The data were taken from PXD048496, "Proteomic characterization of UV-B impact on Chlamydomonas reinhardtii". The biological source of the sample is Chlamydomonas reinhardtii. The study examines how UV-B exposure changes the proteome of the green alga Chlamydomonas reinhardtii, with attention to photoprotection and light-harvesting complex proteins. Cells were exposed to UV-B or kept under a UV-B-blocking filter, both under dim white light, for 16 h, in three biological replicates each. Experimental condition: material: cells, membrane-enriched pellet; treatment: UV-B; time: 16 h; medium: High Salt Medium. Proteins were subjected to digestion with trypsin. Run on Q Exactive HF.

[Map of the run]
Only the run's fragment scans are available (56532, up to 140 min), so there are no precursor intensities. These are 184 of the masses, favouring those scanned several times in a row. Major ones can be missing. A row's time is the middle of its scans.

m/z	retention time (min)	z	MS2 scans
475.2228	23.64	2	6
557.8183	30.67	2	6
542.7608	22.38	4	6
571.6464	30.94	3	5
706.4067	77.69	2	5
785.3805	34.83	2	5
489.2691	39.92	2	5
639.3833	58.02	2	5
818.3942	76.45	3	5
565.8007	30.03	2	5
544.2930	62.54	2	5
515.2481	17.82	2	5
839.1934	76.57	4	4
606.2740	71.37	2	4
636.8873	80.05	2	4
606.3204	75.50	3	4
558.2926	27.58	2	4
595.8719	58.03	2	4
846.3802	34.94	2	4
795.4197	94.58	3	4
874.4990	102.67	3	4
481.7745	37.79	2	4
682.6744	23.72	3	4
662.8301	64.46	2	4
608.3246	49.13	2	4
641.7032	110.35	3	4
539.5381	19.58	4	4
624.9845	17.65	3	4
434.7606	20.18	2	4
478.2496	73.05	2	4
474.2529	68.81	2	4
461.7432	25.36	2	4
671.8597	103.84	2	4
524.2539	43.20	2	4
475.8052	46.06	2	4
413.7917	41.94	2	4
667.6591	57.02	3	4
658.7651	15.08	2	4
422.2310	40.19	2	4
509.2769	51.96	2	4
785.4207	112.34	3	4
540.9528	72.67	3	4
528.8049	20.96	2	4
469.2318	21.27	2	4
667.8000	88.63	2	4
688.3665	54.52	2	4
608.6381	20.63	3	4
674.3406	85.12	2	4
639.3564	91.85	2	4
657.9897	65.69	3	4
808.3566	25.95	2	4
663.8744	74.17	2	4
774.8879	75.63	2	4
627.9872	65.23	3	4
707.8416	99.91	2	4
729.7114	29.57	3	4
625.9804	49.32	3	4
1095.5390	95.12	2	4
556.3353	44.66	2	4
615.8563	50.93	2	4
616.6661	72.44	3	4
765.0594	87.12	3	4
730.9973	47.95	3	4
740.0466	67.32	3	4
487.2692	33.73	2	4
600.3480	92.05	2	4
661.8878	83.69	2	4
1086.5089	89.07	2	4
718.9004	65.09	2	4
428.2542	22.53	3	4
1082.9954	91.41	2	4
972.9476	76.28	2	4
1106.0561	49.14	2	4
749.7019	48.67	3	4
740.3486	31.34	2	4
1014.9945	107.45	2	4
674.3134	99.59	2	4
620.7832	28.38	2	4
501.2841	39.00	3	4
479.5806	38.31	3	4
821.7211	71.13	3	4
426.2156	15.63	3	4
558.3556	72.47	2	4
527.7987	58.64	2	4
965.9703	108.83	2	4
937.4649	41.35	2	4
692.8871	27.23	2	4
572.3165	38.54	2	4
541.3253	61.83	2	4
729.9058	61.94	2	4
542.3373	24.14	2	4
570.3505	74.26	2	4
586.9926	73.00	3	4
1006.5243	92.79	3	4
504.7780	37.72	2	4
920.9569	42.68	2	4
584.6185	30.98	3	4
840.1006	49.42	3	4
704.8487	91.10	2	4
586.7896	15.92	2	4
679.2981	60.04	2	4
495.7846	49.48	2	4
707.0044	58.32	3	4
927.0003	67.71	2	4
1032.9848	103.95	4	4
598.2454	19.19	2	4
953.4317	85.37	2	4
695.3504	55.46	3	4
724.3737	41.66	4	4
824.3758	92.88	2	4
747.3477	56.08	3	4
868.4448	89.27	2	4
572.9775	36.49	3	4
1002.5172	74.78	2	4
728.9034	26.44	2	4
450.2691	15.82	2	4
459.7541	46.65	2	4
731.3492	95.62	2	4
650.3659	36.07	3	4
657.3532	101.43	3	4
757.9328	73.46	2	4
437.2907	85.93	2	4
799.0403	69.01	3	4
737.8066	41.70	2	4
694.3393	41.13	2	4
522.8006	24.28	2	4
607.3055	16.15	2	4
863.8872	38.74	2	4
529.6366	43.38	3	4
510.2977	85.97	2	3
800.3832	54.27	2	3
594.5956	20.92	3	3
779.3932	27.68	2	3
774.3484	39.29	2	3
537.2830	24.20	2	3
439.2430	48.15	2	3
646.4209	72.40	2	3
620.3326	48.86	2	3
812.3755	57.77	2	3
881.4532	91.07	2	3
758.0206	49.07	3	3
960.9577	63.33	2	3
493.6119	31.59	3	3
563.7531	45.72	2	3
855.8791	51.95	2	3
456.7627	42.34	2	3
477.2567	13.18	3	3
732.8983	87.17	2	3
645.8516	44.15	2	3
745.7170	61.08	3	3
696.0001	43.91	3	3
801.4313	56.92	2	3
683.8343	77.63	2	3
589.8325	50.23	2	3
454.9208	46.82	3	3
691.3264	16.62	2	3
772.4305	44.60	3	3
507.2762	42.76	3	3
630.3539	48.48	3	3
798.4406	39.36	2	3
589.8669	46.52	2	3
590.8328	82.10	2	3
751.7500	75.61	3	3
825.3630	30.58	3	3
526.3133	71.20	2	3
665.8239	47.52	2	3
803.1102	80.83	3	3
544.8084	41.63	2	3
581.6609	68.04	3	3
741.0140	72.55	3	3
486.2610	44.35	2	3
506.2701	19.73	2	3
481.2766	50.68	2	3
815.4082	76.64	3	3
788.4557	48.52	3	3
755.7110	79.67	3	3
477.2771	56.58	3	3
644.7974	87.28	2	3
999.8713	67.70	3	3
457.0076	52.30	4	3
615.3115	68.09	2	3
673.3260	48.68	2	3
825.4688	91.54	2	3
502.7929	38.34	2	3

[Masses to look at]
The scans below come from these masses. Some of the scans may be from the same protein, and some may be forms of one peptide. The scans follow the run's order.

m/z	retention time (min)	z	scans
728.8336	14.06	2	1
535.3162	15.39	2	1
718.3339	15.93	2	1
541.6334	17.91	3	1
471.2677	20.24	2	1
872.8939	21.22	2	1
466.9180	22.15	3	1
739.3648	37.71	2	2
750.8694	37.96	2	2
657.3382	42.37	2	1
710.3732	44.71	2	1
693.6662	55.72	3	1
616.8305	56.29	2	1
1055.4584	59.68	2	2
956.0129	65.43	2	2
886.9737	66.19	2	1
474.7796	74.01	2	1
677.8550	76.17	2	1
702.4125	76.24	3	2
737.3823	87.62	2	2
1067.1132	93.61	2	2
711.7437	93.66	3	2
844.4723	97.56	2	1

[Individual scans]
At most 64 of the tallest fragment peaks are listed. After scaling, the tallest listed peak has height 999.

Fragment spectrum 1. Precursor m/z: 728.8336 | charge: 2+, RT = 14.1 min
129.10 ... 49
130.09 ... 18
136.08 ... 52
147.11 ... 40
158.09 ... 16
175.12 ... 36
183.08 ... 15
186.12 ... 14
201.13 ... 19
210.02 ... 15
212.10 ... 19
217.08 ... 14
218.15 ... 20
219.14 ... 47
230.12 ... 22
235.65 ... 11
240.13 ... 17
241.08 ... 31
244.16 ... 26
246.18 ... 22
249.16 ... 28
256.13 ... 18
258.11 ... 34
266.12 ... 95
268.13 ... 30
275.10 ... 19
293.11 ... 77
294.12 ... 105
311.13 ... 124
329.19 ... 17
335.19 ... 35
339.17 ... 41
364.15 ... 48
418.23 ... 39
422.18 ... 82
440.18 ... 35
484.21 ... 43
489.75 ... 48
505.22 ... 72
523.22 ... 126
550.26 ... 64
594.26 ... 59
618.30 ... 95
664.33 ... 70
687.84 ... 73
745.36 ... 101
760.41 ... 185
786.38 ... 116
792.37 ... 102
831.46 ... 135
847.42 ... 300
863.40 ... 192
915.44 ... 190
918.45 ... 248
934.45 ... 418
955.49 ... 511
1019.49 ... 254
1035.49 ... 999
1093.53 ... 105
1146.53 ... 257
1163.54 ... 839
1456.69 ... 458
Ranked matches:
  [Formyl]-AGHQTAAESWGTGR 35%
From: Large ribosomal subunit protein uL4 C-terminal domain-containing protein (CHLRE_09g397697v5, A8J0I0), if the peptide is right
Peaks accounted for:
158.09,y1-17
175.12,y1
217.08,int ES
266.12,a3
294.12,b3
422.18,b4
505.22,b5-18
523.22,b5
594.26,b6
792.37,y7
863.40,y8
934.45,y9
1035.49,y10
1146.53,y11-17
1163.54,y11

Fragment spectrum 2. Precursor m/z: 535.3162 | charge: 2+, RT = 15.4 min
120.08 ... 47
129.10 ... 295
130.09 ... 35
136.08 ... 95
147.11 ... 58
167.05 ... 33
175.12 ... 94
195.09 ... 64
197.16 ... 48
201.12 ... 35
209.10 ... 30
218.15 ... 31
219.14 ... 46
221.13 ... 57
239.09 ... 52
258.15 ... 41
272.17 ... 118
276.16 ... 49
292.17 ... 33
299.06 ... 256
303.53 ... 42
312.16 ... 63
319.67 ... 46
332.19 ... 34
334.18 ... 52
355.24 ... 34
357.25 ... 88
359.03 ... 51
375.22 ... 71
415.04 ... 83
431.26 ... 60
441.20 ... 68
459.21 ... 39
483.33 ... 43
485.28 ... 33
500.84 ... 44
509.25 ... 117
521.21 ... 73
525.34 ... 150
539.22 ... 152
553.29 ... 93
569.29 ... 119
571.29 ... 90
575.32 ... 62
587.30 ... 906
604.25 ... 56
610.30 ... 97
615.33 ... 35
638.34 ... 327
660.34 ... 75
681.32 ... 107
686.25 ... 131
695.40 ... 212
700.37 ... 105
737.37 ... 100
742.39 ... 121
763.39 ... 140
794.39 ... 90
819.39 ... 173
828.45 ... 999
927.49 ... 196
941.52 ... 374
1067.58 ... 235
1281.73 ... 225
Ranked matches:
  KIGALPDVEK 99%
From: Large ribosomal subunit protein uL4 C-terminal domain-containing protein (CHLRE_09g397697v5, A8J0I0)
Peaks accounted for:
129.10,y1-18
130.09,y1-17
147.11,y1
258.15,y2-18
276.16,y2
312.16,int PDV
375.22,y3
441.20,int PDVE
483.33,b5
569.29,y5-18
587.30,y5
695.40,b7
828.45,y8
941.52,y9

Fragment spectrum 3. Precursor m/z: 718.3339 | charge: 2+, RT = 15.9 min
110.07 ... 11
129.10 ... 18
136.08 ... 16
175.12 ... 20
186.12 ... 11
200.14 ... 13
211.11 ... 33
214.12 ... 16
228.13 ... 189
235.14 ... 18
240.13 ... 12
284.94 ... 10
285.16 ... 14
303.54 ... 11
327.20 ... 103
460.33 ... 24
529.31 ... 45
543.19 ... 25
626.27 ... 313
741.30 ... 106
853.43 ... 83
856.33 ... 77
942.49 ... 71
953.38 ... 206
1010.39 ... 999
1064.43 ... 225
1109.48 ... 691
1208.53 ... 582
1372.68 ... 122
Ranked matches:
  VQVVGPDDGYC[Carbamidomethyl]AR 99%
From: Translation initiation factor eIF2B subunit gamma (CHLRE_03g207825v5, A0A2K3DZS7)
Peaks accounted for:
136.08,imm(Y)
175.12,y1
200.14,a2
211.11,b2-17
228.13,b2
327.20,b3
626.27,y5
741.30,y6
856.33,y7
953.38,y8
1010.39,y9
1109.48,y10
1208.53,y11

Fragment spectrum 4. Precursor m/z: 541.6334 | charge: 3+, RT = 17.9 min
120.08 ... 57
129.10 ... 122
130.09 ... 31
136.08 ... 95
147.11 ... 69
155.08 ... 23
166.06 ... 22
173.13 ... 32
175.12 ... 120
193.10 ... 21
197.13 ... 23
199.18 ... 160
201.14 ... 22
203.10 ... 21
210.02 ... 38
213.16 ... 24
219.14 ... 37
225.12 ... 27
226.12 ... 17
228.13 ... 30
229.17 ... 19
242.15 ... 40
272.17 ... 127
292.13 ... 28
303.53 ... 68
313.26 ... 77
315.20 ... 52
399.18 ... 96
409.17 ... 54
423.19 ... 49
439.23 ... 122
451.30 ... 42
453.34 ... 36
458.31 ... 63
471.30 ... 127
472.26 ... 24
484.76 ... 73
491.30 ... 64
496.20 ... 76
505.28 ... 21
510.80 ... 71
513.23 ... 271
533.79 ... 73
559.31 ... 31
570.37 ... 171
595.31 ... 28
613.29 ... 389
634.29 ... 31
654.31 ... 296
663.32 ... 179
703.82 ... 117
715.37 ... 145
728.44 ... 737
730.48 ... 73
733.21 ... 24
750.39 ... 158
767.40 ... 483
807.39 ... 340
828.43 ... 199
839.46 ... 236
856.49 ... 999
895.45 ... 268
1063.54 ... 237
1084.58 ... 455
Ranked matches:
  LINSD[Dehydrated]EIQSAVRPAK 60%
  LINS[Dehydrated]DEIQSAVRPAK 20%
  LINSDE[Dehydrated]IQSAVRPAK 10%
Localization is not certain.
From: Large ribosomal subunit protein uL4 C-terminal domain-containing protein (CHLRE_09g397697v5, A8J0I0)
Peaks accounted for (first sequence):
129.10,y1-18
130.09,y1-17
147.11,y1
199.18,a2
228.13,int IN
242.15,int IQ
315.20,y3
471.30,y4
570.37,y5
654.31,b6
728.44,y7
856.49,y8
895.45,b8

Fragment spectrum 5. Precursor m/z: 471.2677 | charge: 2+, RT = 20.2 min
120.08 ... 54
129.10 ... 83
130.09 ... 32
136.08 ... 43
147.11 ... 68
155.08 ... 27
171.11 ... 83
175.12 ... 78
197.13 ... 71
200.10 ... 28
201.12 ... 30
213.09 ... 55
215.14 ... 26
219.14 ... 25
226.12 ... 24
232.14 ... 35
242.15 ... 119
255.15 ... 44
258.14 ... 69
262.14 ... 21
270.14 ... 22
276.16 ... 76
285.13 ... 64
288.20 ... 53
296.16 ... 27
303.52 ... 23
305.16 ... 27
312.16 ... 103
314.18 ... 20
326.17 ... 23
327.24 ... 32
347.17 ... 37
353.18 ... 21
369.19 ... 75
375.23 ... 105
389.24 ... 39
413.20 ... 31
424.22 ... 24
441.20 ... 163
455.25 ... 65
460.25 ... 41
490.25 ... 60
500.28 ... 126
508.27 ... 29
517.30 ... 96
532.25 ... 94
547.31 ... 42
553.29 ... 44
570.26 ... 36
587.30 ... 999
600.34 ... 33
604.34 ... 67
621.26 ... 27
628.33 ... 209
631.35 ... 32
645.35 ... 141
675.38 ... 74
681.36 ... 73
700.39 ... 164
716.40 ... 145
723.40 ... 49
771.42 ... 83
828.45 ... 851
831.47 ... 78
Against scan 2, this peptide measures about 128.10 Da lighter. Recurring here: scan 2's y1, y2, y3, y5 and y8.
Ranked matches:
  IGALPDVEK 99%
From: Large ribosomal subunit protein uL4 C-terminal domain-containing protein (CHLRE_09g397697v5, A8J0I0)
Peaks accounted for:
129.10,y1-18
130.09,y1-17
147.11,y1
171.11,b2
213.09,int PD
242.15,b3
258.14,y2-18
276.16,y2
312.16,int PDV
326.17,int LPD
375.23,y3
441.20,int PDVE
490.25,y4
587.30,y5
700.39,y6
771.42,y7
828.45,y8

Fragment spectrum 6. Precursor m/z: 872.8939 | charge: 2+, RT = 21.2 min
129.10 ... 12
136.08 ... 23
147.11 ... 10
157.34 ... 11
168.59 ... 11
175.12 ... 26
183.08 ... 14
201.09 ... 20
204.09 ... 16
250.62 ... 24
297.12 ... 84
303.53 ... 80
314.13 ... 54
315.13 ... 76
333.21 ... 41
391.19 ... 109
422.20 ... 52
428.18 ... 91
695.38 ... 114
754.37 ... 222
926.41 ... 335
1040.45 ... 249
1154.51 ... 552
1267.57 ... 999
Ranked matches:
  EANYLNNGDYTVSER 99%
From: dolichyl-diphosphooligosaccharide--protein glycotransferase (CHLRE_07g330100v5, A0A2K3DJV9)
Peaks accounted for:
136.08,imm(Y)
175.12,y1
183.08,b2-18
201.09,b2
297.12,b3-18
315.13,b3
391.19,y3
754.37,y6
926.41,y8
1154.51,y10

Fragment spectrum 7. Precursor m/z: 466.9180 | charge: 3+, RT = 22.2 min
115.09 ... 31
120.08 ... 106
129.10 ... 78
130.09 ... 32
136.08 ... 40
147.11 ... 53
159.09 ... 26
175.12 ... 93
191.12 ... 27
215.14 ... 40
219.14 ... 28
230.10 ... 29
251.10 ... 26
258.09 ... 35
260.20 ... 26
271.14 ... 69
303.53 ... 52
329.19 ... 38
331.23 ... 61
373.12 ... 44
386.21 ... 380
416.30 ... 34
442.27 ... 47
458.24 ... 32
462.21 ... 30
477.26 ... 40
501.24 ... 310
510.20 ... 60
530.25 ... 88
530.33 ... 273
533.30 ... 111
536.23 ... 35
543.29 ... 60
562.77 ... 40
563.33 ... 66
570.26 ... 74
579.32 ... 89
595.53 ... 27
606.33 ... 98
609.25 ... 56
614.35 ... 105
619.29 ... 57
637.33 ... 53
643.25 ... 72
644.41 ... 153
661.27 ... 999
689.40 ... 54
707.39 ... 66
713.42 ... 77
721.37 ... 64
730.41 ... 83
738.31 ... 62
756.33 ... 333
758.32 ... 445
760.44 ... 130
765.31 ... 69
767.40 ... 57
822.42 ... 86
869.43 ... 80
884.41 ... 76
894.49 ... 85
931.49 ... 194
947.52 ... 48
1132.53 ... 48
Ranked matches:
  FVHGEEGLAQALK 99%
From: Tyrosine--tRNA ligase (CHLRE_13g606050v5, A8JAY5)
Peaks accounted for:
120.08,imm(F)
129.10,y1-18
130.09,y1-17
147.11,y1
260.20,y2
331.23,y3
442.27,y4-17
530.33,y5
570.26,b5
756.33,b7

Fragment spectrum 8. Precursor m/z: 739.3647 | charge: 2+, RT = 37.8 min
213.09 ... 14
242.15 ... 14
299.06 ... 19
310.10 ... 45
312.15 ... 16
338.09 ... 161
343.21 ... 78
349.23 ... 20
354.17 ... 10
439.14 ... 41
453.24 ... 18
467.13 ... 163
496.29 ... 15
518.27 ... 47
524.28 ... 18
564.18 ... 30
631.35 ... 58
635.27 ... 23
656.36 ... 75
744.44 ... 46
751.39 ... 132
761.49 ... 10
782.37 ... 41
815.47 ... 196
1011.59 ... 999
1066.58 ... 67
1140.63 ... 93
Ranked matches:
  C[Pyro-carbamidomethyl]GHEPVALLGGATGR 70%
From: Tyrosine--tRNA ligase (CHLRE_13g606050v5, A8JAY5), if the peptide is right
Peaks accounted for:
310.10,a3
338.09,b3
439.14,a4
467.13,b4
518.27,y6
564.18,b5
631.35,y7
744.44,y8
815.47,y9
1011.59,y11
1140.63,y12

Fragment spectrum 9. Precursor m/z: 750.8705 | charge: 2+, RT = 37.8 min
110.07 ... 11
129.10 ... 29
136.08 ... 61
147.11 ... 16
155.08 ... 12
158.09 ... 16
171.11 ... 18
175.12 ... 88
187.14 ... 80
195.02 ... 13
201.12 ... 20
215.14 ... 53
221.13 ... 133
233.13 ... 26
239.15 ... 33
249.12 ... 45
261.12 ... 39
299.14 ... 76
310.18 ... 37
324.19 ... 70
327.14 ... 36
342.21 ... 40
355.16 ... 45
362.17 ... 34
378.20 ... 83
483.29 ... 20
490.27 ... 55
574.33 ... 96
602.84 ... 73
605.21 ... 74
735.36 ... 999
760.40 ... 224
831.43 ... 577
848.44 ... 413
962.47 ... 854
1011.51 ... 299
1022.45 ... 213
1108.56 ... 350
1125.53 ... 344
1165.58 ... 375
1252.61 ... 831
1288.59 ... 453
Ranked matches:
  TFSGPYIGSTLSDR 99%
From: SET domain-containing protein (CHLRE_08g368700v5, A0A2K3DH51)
Peaks accounted for:
136.08,imm(Y)
155.08,int GP
158.09,y1-17
171.11,int IG
175.12,y1
201.12,int LS
221.13,a2
233.13,int PY-28
249.12,b2
261.12,int PY
490.27,y4
735.36,y7
831.43,y8-17
848.44,y8
1011.51,y9
1108.56,y10
1165.58,y11
1252.61,y12
Probably co-isolated: TIYYMAADSVAAAR, 2+, precursor 751.87. Ions: b2 215.14, b3 378.20, y6 574.33, y10 962.47, y11 1125.53, y12 1288.59

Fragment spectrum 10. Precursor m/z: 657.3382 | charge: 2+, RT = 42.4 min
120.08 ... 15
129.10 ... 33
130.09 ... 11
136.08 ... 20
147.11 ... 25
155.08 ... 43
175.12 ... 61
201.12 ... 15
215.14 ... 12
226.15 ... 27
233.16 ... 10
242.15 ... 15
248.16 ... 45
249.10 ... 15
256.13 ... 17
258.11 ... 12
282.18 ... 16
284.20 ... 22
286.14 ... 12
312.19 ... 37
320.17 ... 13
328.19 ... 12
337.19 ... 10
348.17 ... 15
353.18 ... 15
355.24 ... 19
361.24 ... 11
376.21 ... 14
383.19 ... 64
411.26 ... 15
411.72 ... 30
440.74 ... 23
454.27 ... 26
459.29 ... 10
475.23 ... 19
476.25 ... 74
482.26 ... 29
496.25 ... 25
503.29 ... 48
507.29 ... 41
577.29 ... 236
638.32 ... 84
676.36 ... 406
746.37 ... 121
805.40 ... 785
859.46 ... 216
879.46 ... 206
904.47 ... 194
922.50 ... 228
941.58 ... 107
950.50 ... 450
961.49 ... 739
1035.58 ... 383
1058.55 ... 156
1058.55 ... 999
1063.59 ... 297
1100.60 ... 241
Ranked matches:
  [Formyl]-NLPGVEVTSVDR 90%
From: Large ribosomal subunit protein uL4 C-terminal domain-containing protein (CHLRE_09g397697v5, A8J0I0)
Peaks accounted for:
155.08,int PG
175.12,y1
201.12,int VT
256.13,b2
286.14,int GVE
353.18,b3
383.19,int PGVE
476.25,y4
482.26,int PGVEV
577.29,y5
638.32,b6
676.36,y6
805.40,y7
904.47,y8
961.49,y9
1058.55,y10

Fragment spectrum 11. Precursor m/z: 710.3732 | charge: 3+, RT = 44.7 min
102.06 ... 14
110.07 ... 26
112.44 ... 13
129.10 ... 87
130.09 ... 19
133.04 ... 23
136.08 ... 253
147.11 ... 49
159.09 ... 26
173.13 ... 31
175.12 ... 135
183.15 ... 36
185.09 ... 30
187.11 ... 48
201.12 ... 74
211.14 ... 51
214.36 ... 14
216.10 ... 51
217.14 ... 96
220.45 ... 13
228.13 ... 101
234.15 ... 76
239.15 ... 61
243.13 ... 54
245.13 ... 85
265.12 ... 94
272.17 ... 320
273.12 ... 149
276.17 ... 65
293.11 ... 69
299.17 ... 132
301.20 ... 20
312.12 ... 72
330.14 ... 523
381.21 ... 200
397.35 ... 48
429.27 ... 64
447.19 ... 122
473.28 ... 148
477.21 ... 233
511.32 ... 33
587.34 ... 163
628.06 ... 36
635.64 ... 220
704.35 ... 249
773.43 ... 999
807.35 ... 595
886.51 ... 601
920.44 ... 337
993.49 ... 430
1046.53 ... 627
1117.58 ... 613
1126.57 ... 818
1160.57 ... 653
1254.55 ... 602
Ranked matches:
  VQALQGSSLGAAC[Carbamidomethyl]LSNVAVQR 90%
From: SET domain-containing protein (CHLRE_08g368700v5, A0A2K3DH51)
Peaks accounted for:
133.04,imm(C(cam))
175.12,y1
228.13,b2
299.17,b3
473.28,y4
773.43,y7
886.51,y8
1046.53,y9
1117.58,y10

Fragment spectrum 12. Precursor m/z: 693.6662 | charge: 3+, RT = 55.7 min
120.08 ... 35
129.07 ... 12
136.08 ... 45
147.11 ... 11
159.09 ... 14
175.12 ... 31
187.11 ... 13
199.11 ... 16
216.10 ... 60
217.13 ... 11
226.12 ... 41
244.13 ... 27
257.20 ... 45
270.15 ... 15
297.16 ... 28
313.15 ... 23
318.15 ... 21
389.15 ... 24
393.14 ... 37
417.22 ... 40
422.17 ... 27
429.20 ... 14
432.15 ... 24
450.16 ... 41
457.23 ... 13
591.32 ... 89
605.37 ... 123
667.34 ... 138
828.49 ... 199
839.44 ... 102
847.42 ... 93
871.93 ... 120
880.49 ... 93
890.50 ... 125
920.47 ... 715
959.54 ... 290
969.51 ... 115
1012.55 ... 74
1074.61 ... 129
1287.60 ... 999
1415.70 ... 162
Ranked matches:
  TNFVSDKPSSWYSELYR 90%
From: 1-(5-phosphoribosyl)-5-[(5-phosphoribosylamino)methylideneamino] imidazole-4-carboxamide isomerase HISN3, chloroplastic (CHLRE_12g495300v5, A8JDM6)
Peaks accounted for:
120.08,imm(F)
136.08,imm(Y)
159.09,imm(W)
175.12,y1
216.10,b2
667.34,y5
1287.60,y10
1415.70,y11

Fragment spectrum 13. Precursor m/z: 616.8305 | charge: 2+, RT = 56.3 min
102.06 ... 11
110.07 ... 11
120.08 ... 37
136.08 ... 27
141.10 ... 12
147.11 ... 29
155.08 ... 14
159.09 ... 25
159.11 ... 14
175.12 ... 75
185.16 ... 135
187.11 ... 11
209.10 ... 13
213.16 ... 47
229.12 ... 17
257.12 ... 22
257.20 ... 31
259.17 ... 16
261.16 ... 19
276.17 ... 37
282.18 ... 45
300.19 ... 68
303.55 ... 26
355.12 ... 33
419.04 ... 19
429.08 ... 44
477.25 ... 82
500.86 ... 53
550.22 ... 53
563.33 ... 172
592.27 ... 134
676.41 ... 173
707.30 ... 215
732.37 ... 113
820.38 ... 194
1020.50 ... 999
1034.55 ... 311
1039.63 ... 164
Ranked matches:
  LVSLLDDGSWK 99%
From: Heterogeneous nuclear ribonucleoprotein Q acidic domain-containing protein (CHLRE_10g437450v5, A0A2K3DAA3)
Peaks accounted for:
147.11,y1
159.09,imm(W)
159.11,int VS-28
185.16,a2
187.11,int VS
213.16,b2
229.12,int LD
282.18,b3-18
300.19,b3
477.25,y4
592.27,y5
707.30,y6
820.38,y7
1020.50,y9

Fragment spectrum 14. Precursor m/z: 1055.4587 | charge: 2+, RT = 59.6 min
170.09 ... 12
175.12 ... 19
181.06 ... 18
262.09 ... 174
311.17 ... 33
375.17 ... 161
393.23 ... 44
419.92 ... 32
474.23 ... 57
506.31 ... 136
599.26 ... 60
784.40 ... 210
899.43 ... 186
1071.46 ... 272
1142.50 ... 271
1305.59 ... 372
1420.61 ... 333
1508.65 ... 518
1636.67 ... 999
Ranked matches:
  NM[Oxidation]LVESDYAGDDYDLFAR 99%
From: Large ribosomal subunit protein uL4 C-terminal domain-containing protein (CHLRE_09g397697v5, A8J0I0)
Peaks accounted for:
175.12,y1
262.09,b2
311.17,b3-64
375.17,b3
393.23,y3
474.23,b4
506.31,y4
784.40,y6
899.43,y7
1071.46,y9
1142.50,y10
1305.59,y11
1420.61,y12
1636.67,y14

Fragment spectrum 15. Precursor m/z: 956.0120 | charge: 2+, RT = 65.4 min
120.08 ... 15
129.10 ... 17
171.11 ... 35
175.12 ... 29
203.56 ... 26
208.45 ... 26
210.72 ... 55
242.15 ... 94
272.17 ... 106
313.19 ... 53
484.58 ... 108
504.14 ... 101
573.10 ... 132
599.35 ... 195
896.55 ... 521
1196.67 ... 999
Ranked matches:
  GLAASSDIANDALIVEVPR 90%
From: SET domain-containing protein (CHLRE_08g368700v5, A0A2K3DH51)
Peaks accounted for:
171.11,b2
175.12,y1
242.15,b3
272.17,y2
599.35,y5
896.55,y8
1196.67,y11

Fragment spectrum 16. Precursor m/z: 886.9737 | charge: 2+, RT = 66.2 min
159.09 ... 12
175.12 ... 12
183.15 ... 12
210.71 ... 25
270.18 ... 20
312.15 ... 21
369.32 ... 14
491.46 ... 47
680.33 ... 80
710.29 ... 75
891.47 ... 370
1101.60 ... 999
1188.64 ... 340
Ranked matches:
  VLGEWSPIPVTYAGGAR 90%
From: 1-(5-phosphoribosyl)-5-[(5-phosphoribosylamino)methylideneamino] imidazole-4-carboxamide isomerase HISN3, chloroplastic (CHLRE_12g495300v5, A8JDM6)
Peaks accounted for:
159.09,imm(W)
175.12,y1
270.18,b3
891.47,y9
1101.60,y11
1188.64,y12

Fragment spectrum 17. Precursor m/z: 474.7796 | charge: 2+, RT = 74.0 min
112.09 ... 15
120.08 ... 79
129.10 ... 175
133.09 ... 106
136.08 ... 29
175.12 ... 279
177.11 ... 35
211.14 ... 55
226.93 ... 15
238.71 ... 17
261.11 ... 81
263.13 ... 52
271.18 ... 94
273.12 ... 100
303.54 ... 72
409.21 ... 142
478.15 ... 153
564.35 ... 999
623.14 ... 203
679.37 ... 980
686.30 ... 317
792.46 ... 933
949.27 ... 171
Ranked matches:
  GVLDYLLR 99%
From: Spermatogenesis-associated protein 20-like TRX domain-containing protein (CHLRE_07g331250v5, A0A2K3DJW1)
Peaks accounted for:
112.09,imm(R-17)
129.10,a2
136.08,imm(Y)
175.12,y1
271.18,y2-17
564.35,y4
679.37,y5
792.46,y6

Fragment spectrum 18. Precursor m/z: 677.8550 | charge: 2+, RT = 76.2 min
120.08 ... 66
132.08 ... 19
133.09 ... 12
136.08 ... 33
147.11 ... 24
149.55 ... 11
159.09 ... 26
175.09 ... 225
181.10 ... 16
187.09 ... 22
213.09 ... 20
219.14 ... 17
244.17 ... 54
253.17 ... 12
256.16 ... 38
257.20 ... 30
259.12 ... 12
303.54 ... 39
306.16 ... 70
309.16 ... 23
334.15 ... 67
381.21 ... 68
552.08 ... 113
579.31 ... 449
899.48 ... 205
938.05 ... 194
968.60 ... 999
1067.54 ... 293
Ranked matches:
  FWTLLDPTYAK 45%
From: dolichyl-diphosphooligosaccharide--protein glycotransferase (CHLRE_07g330100v5, A0A2K3DJV9), if the peptide is right
Peaks accounted for:
120.08,imm(F)
136.08,imm(Y)
147.11,y1
159.09,imm(W)
306.16,a2
334.15,b2
381.21,y3
579.31,y5

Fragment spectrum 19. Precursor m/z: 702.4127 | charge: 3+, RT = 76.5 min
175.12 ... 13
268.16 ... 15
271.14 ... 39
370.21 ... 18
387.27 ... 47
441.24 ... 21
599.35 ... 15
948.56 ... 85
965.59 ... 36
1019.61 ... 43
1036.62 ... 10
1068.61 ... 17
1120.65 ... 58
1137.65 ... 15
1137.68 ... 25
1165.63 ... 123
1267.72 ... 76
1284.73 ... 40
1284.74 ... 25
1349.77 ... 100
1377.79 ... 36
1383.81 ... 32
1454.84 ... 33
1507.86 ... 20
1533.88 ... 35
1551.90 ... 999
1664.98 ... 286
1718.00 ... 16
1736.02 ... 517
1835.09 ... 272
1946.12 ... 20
Ranked matches:
  AAQVALPAVFTAPIRPDIVR 99%
From: Large ribosomal subunit protein uL4 C-terminal domain-containing protein (CHLRE_09g397697v5, A8J0I0)
Peaks accounted for:
175.12,y1
268.16,int PAV
271.14,b3
370.21,b4
387.27,y3
441.24,b5
599.35,y5
948.56,y8-17
965.59,y8
1019.61,y9-17
1036.62,y9
1120.65,y10-17
1137.68,y10
1267.72,y11-17
1284.74,y11
1383.81,y12
1454.84,y13
1533.88,y14-18
1551.90,y14
1664.98,y15
1718.00,y16-18
1736.02,y16
1835.09,y17
1946.12,y18-17

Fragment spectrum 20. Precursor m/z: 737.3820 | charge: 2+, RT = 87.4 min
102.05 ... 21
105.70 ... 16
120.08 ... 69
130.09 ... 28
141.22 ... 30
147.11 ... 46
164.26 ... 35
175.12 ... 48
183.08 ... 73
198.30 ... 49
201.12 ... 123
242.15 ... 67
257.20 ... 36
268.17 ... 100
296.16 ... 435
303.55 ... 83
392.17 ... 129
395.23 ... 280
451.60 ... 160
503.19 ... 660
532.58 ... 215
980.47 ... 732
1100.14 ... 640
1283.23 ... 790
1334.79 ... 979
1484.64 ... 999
Ranked matches:
  [Formyl]-GPLVVFANDEGISK 40%
From: Large ribosomal subunit protein uL4 C-terminal domain-containing protein (CHLRE_09g397697v5, A8J0I0), if the peptide is right
Peaks accounted for:
102.05,imm(E)
120.08,imm(F)
130.09,y1-17
147.11,y1
183.08,b2
268.17,a3
296.16,b3
395.23,b4
980.47,y9

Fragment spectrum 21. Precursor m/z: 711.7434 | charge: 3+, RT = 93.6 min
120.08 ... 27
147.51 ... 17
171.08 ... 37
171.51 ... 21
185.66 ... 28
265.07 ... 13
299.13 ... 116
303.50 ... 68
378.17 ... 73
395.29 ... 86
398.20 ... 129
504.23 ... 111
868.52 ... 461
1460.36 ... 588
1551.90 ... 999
Ranked matches:
  [Formyl]-AAQVALPAVFTAPIRPDIVR 35%
From: Large ribosomal subunit protein uL4 C-terminal domain-containing protein (CHLRE_09g397697v5, A8J0I0), if the peptide is right
Peaks accounted for:
120.08,imm(F)
171.08,b2
299.13,b3
398.20,b4
868.52,y16(2+)
1551.90,y14

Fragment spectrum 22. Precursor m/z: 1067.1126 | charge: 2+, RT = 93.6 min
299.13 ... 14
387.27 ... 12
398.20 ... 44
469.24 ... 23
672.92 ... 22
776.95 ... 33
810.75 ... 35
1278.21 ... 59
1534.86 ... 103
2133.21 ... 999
Ranked matches:
  [Formyl]-AAQVALPAVFTAPIRPDIVR 40%
From: Large ribosomal subunit protein uL4 C-terminal domain-containing protein (CHLRE_09g397697v5, A8J0I0), if the peptide is right
Peaks accounted for:
299.13,b3
387.27,y3
398.20,b4
469.24,b5
1534.86,b15
2133.21,parent

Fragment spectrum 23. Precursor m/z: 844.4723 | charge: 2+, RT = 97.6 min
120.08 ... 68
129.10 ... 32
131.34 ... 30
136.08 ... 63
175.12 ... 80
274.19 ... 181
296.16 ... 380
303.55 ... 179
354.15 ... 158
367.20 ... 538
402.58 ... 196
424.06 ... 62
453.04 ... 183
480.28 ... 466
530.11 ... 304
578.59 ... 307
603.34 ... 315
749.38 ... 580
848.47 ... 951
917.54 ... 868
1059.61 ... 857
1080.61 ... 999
Ranked matches:
  [Gln->pyro-Glu]-QLAALQYPYLVAQVK 90%
From: SET domain-containing protein (CHLRE_08g368700v5, A0A2K3DH51)
Peaks accounted for:
129.10,y1-18
136.08,imm(Y)
296.16,b3
367.20,b4
480.28,b5
917.54,y8
1080.61,y9

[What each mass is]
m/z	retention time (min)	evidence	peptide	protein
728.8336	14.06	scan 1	[Formyl]-AGHQTAAESWGTGR (only a guess)	Large ribosomal subunit protein uL4 C-terminal domain-containing protein (A8J0I0), if the peptide is right
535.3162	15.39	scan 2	KIGALPDVEK	Large ribosomal subunit protein uL4 C-terminal domain-containing protein (A8J0I0)
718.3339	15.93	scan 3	VQVVGPDDGYC[Carbamidomethyl]AR	Translation initiation factor eIF2B subunit gamma (A0A2K3DZS7)
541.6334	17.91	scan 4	LINSD[Dehydrated]EIQSAVRPAK (site uncertain)	Large ribosomal subunit protein uL4 C-terminal domain-containing protein (A8J0I0)
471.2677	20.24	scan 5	IGALPDVEK	Large ribosomal subunit protein uL4 C-terminal domain-containing protein (A8J0I0)
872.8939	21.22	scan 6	EANYLNNGDYTVSER	dolichyl-diphosphooligosaccharide--protein glycotransferase (A0A2K3DJV9)
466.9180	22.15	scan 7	FVHGEEGLAQALK	Tyrosine--tRNA ligase (A8JAY5)
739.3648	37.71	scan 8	C[Pyro-carbamidomethyl]GHEPVALLGGATGR (uncertain)	Tyrosine--tRNA ligase (A8JAY5), if the peptide is right
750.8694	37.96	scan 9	TFSGPYIGSTLSDR	SET domain-containing protein (A0A2K3DH51)
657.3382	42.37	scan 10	[Formyl]-NLPGVEVTSVDR	Large ribosomal subunit protein uL4 C-terminal domain-containing protein (A8J0I0)
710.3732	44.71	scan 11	VQALQGSSLGAAC[Carbamidomethyl]LSNVAVQR	SET domain-containing protein (A0A2K3DH51)
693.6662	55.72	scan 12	TNFVSDKPSSWYSELYR	1-(5-phosphoribosyl)-5-[(5-phosphoribosylamino)methylideneamino] imidazole-4-carboxamide isomerase HISN3, chloroplastic (A8JDM6)
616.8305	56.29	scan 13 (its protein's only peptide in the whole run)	LVSLLDDGSWK	Heterogeneous nuclear ribonucleoprotein Q acidic domain-containing protein (A0A2K3DAA3) (rests on one peptide)
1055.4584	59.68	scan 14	NM[Oxidation]LVESDYAGDDYDLFAR	Large ribosomal subunit protein uL4 C-terminal domain-containing protein (A8J0I0)
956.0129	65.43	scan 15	GLAASSDIANDALIVEVPR	SET domain-containing protein (A0A2K3DH51)
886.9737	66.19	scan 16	VLGEWSPIPVTYAGGAR	1-(5-phosphoribosyl)-5-[(5-phosphoribosylamino)methylideneamino] imidazole-4-carboxamide isomerase HISN3, chloroplastic (A8JDM6)
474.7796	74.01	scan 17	GVLDYLLR	Spermatogenesis-associated protein 20-like TRX domain-containing protein (A0A2K3DJW1)
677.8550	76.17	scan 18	FWTLLDPTYAK (only a guess)	dolichyl-diphosphooligosaccharide--protein glycotransferase (A0A2K3DJV9), if the peptide is right
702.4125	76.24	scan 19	AAQVALPAVFTAPIRPDIVR	Large ribosomal subunit protein uL4 C-terminal domain-containing protein (A8J0I0)
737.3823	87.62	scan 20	[Formyl]-GPLVVFANDEGISK (only a guess)	Large ribosomal subunit protein uL4 C-terminal domain-containing protein (A8J0I0), if the peptide is right
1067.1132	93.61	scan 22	[Formyl]-AAQVALPAVFTAPIRPDIVR (only a guess)	Large ribosomal subunit protein uL4 C-terminal domain-containing protein (A8J0I0), if the peptide is right
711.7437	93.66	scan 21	[Formyl]-AAQVALPAVFTAPIRPDIVR (only a guess)	Large ribosomal subunit protein uL4 C-terminal domain-containing protein (A8J0I0), if the peptide is right
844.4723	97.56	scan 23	[Gln->pyro-Glu]-QLAALQYPYLVAQVK	SET domain-containing protein (A0A2K3DH51)

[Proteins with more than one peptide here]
- Scans 2, 4, 5, 10, 14 and 19: 6 peptides of Large ribosomal subunit protein uL4 C-terminal domain-containing protein (CHLRE_09g397697v5, A8J0I0). These scans cover residues 19-38, 173-182, 223-234, 292-306 and 382-399 of its 410 residues. Scans 1, 20, 21 and 22 may belong here too.
- Scans 9, 11, 15 and 23: 4 peptides of SET domain-containing protein (CHLRE_08g368700v5, A0A2K3DH51). These scans cover residues 91-109, 178-192, 233-246 and 386-406 of its 517 residues.
- Scans 12 and 16: 2 peptides of 1-(5-phosphoribosyl)-5-[(5-phosphoribosylamino)methylideneamino] imidazole-4-carboxamide isomerase HISN3, chloroplastic (CHLRE_12g495300v5, A8JDM6). These scans cover residues 70-86 and 234-250 of its 305 residues.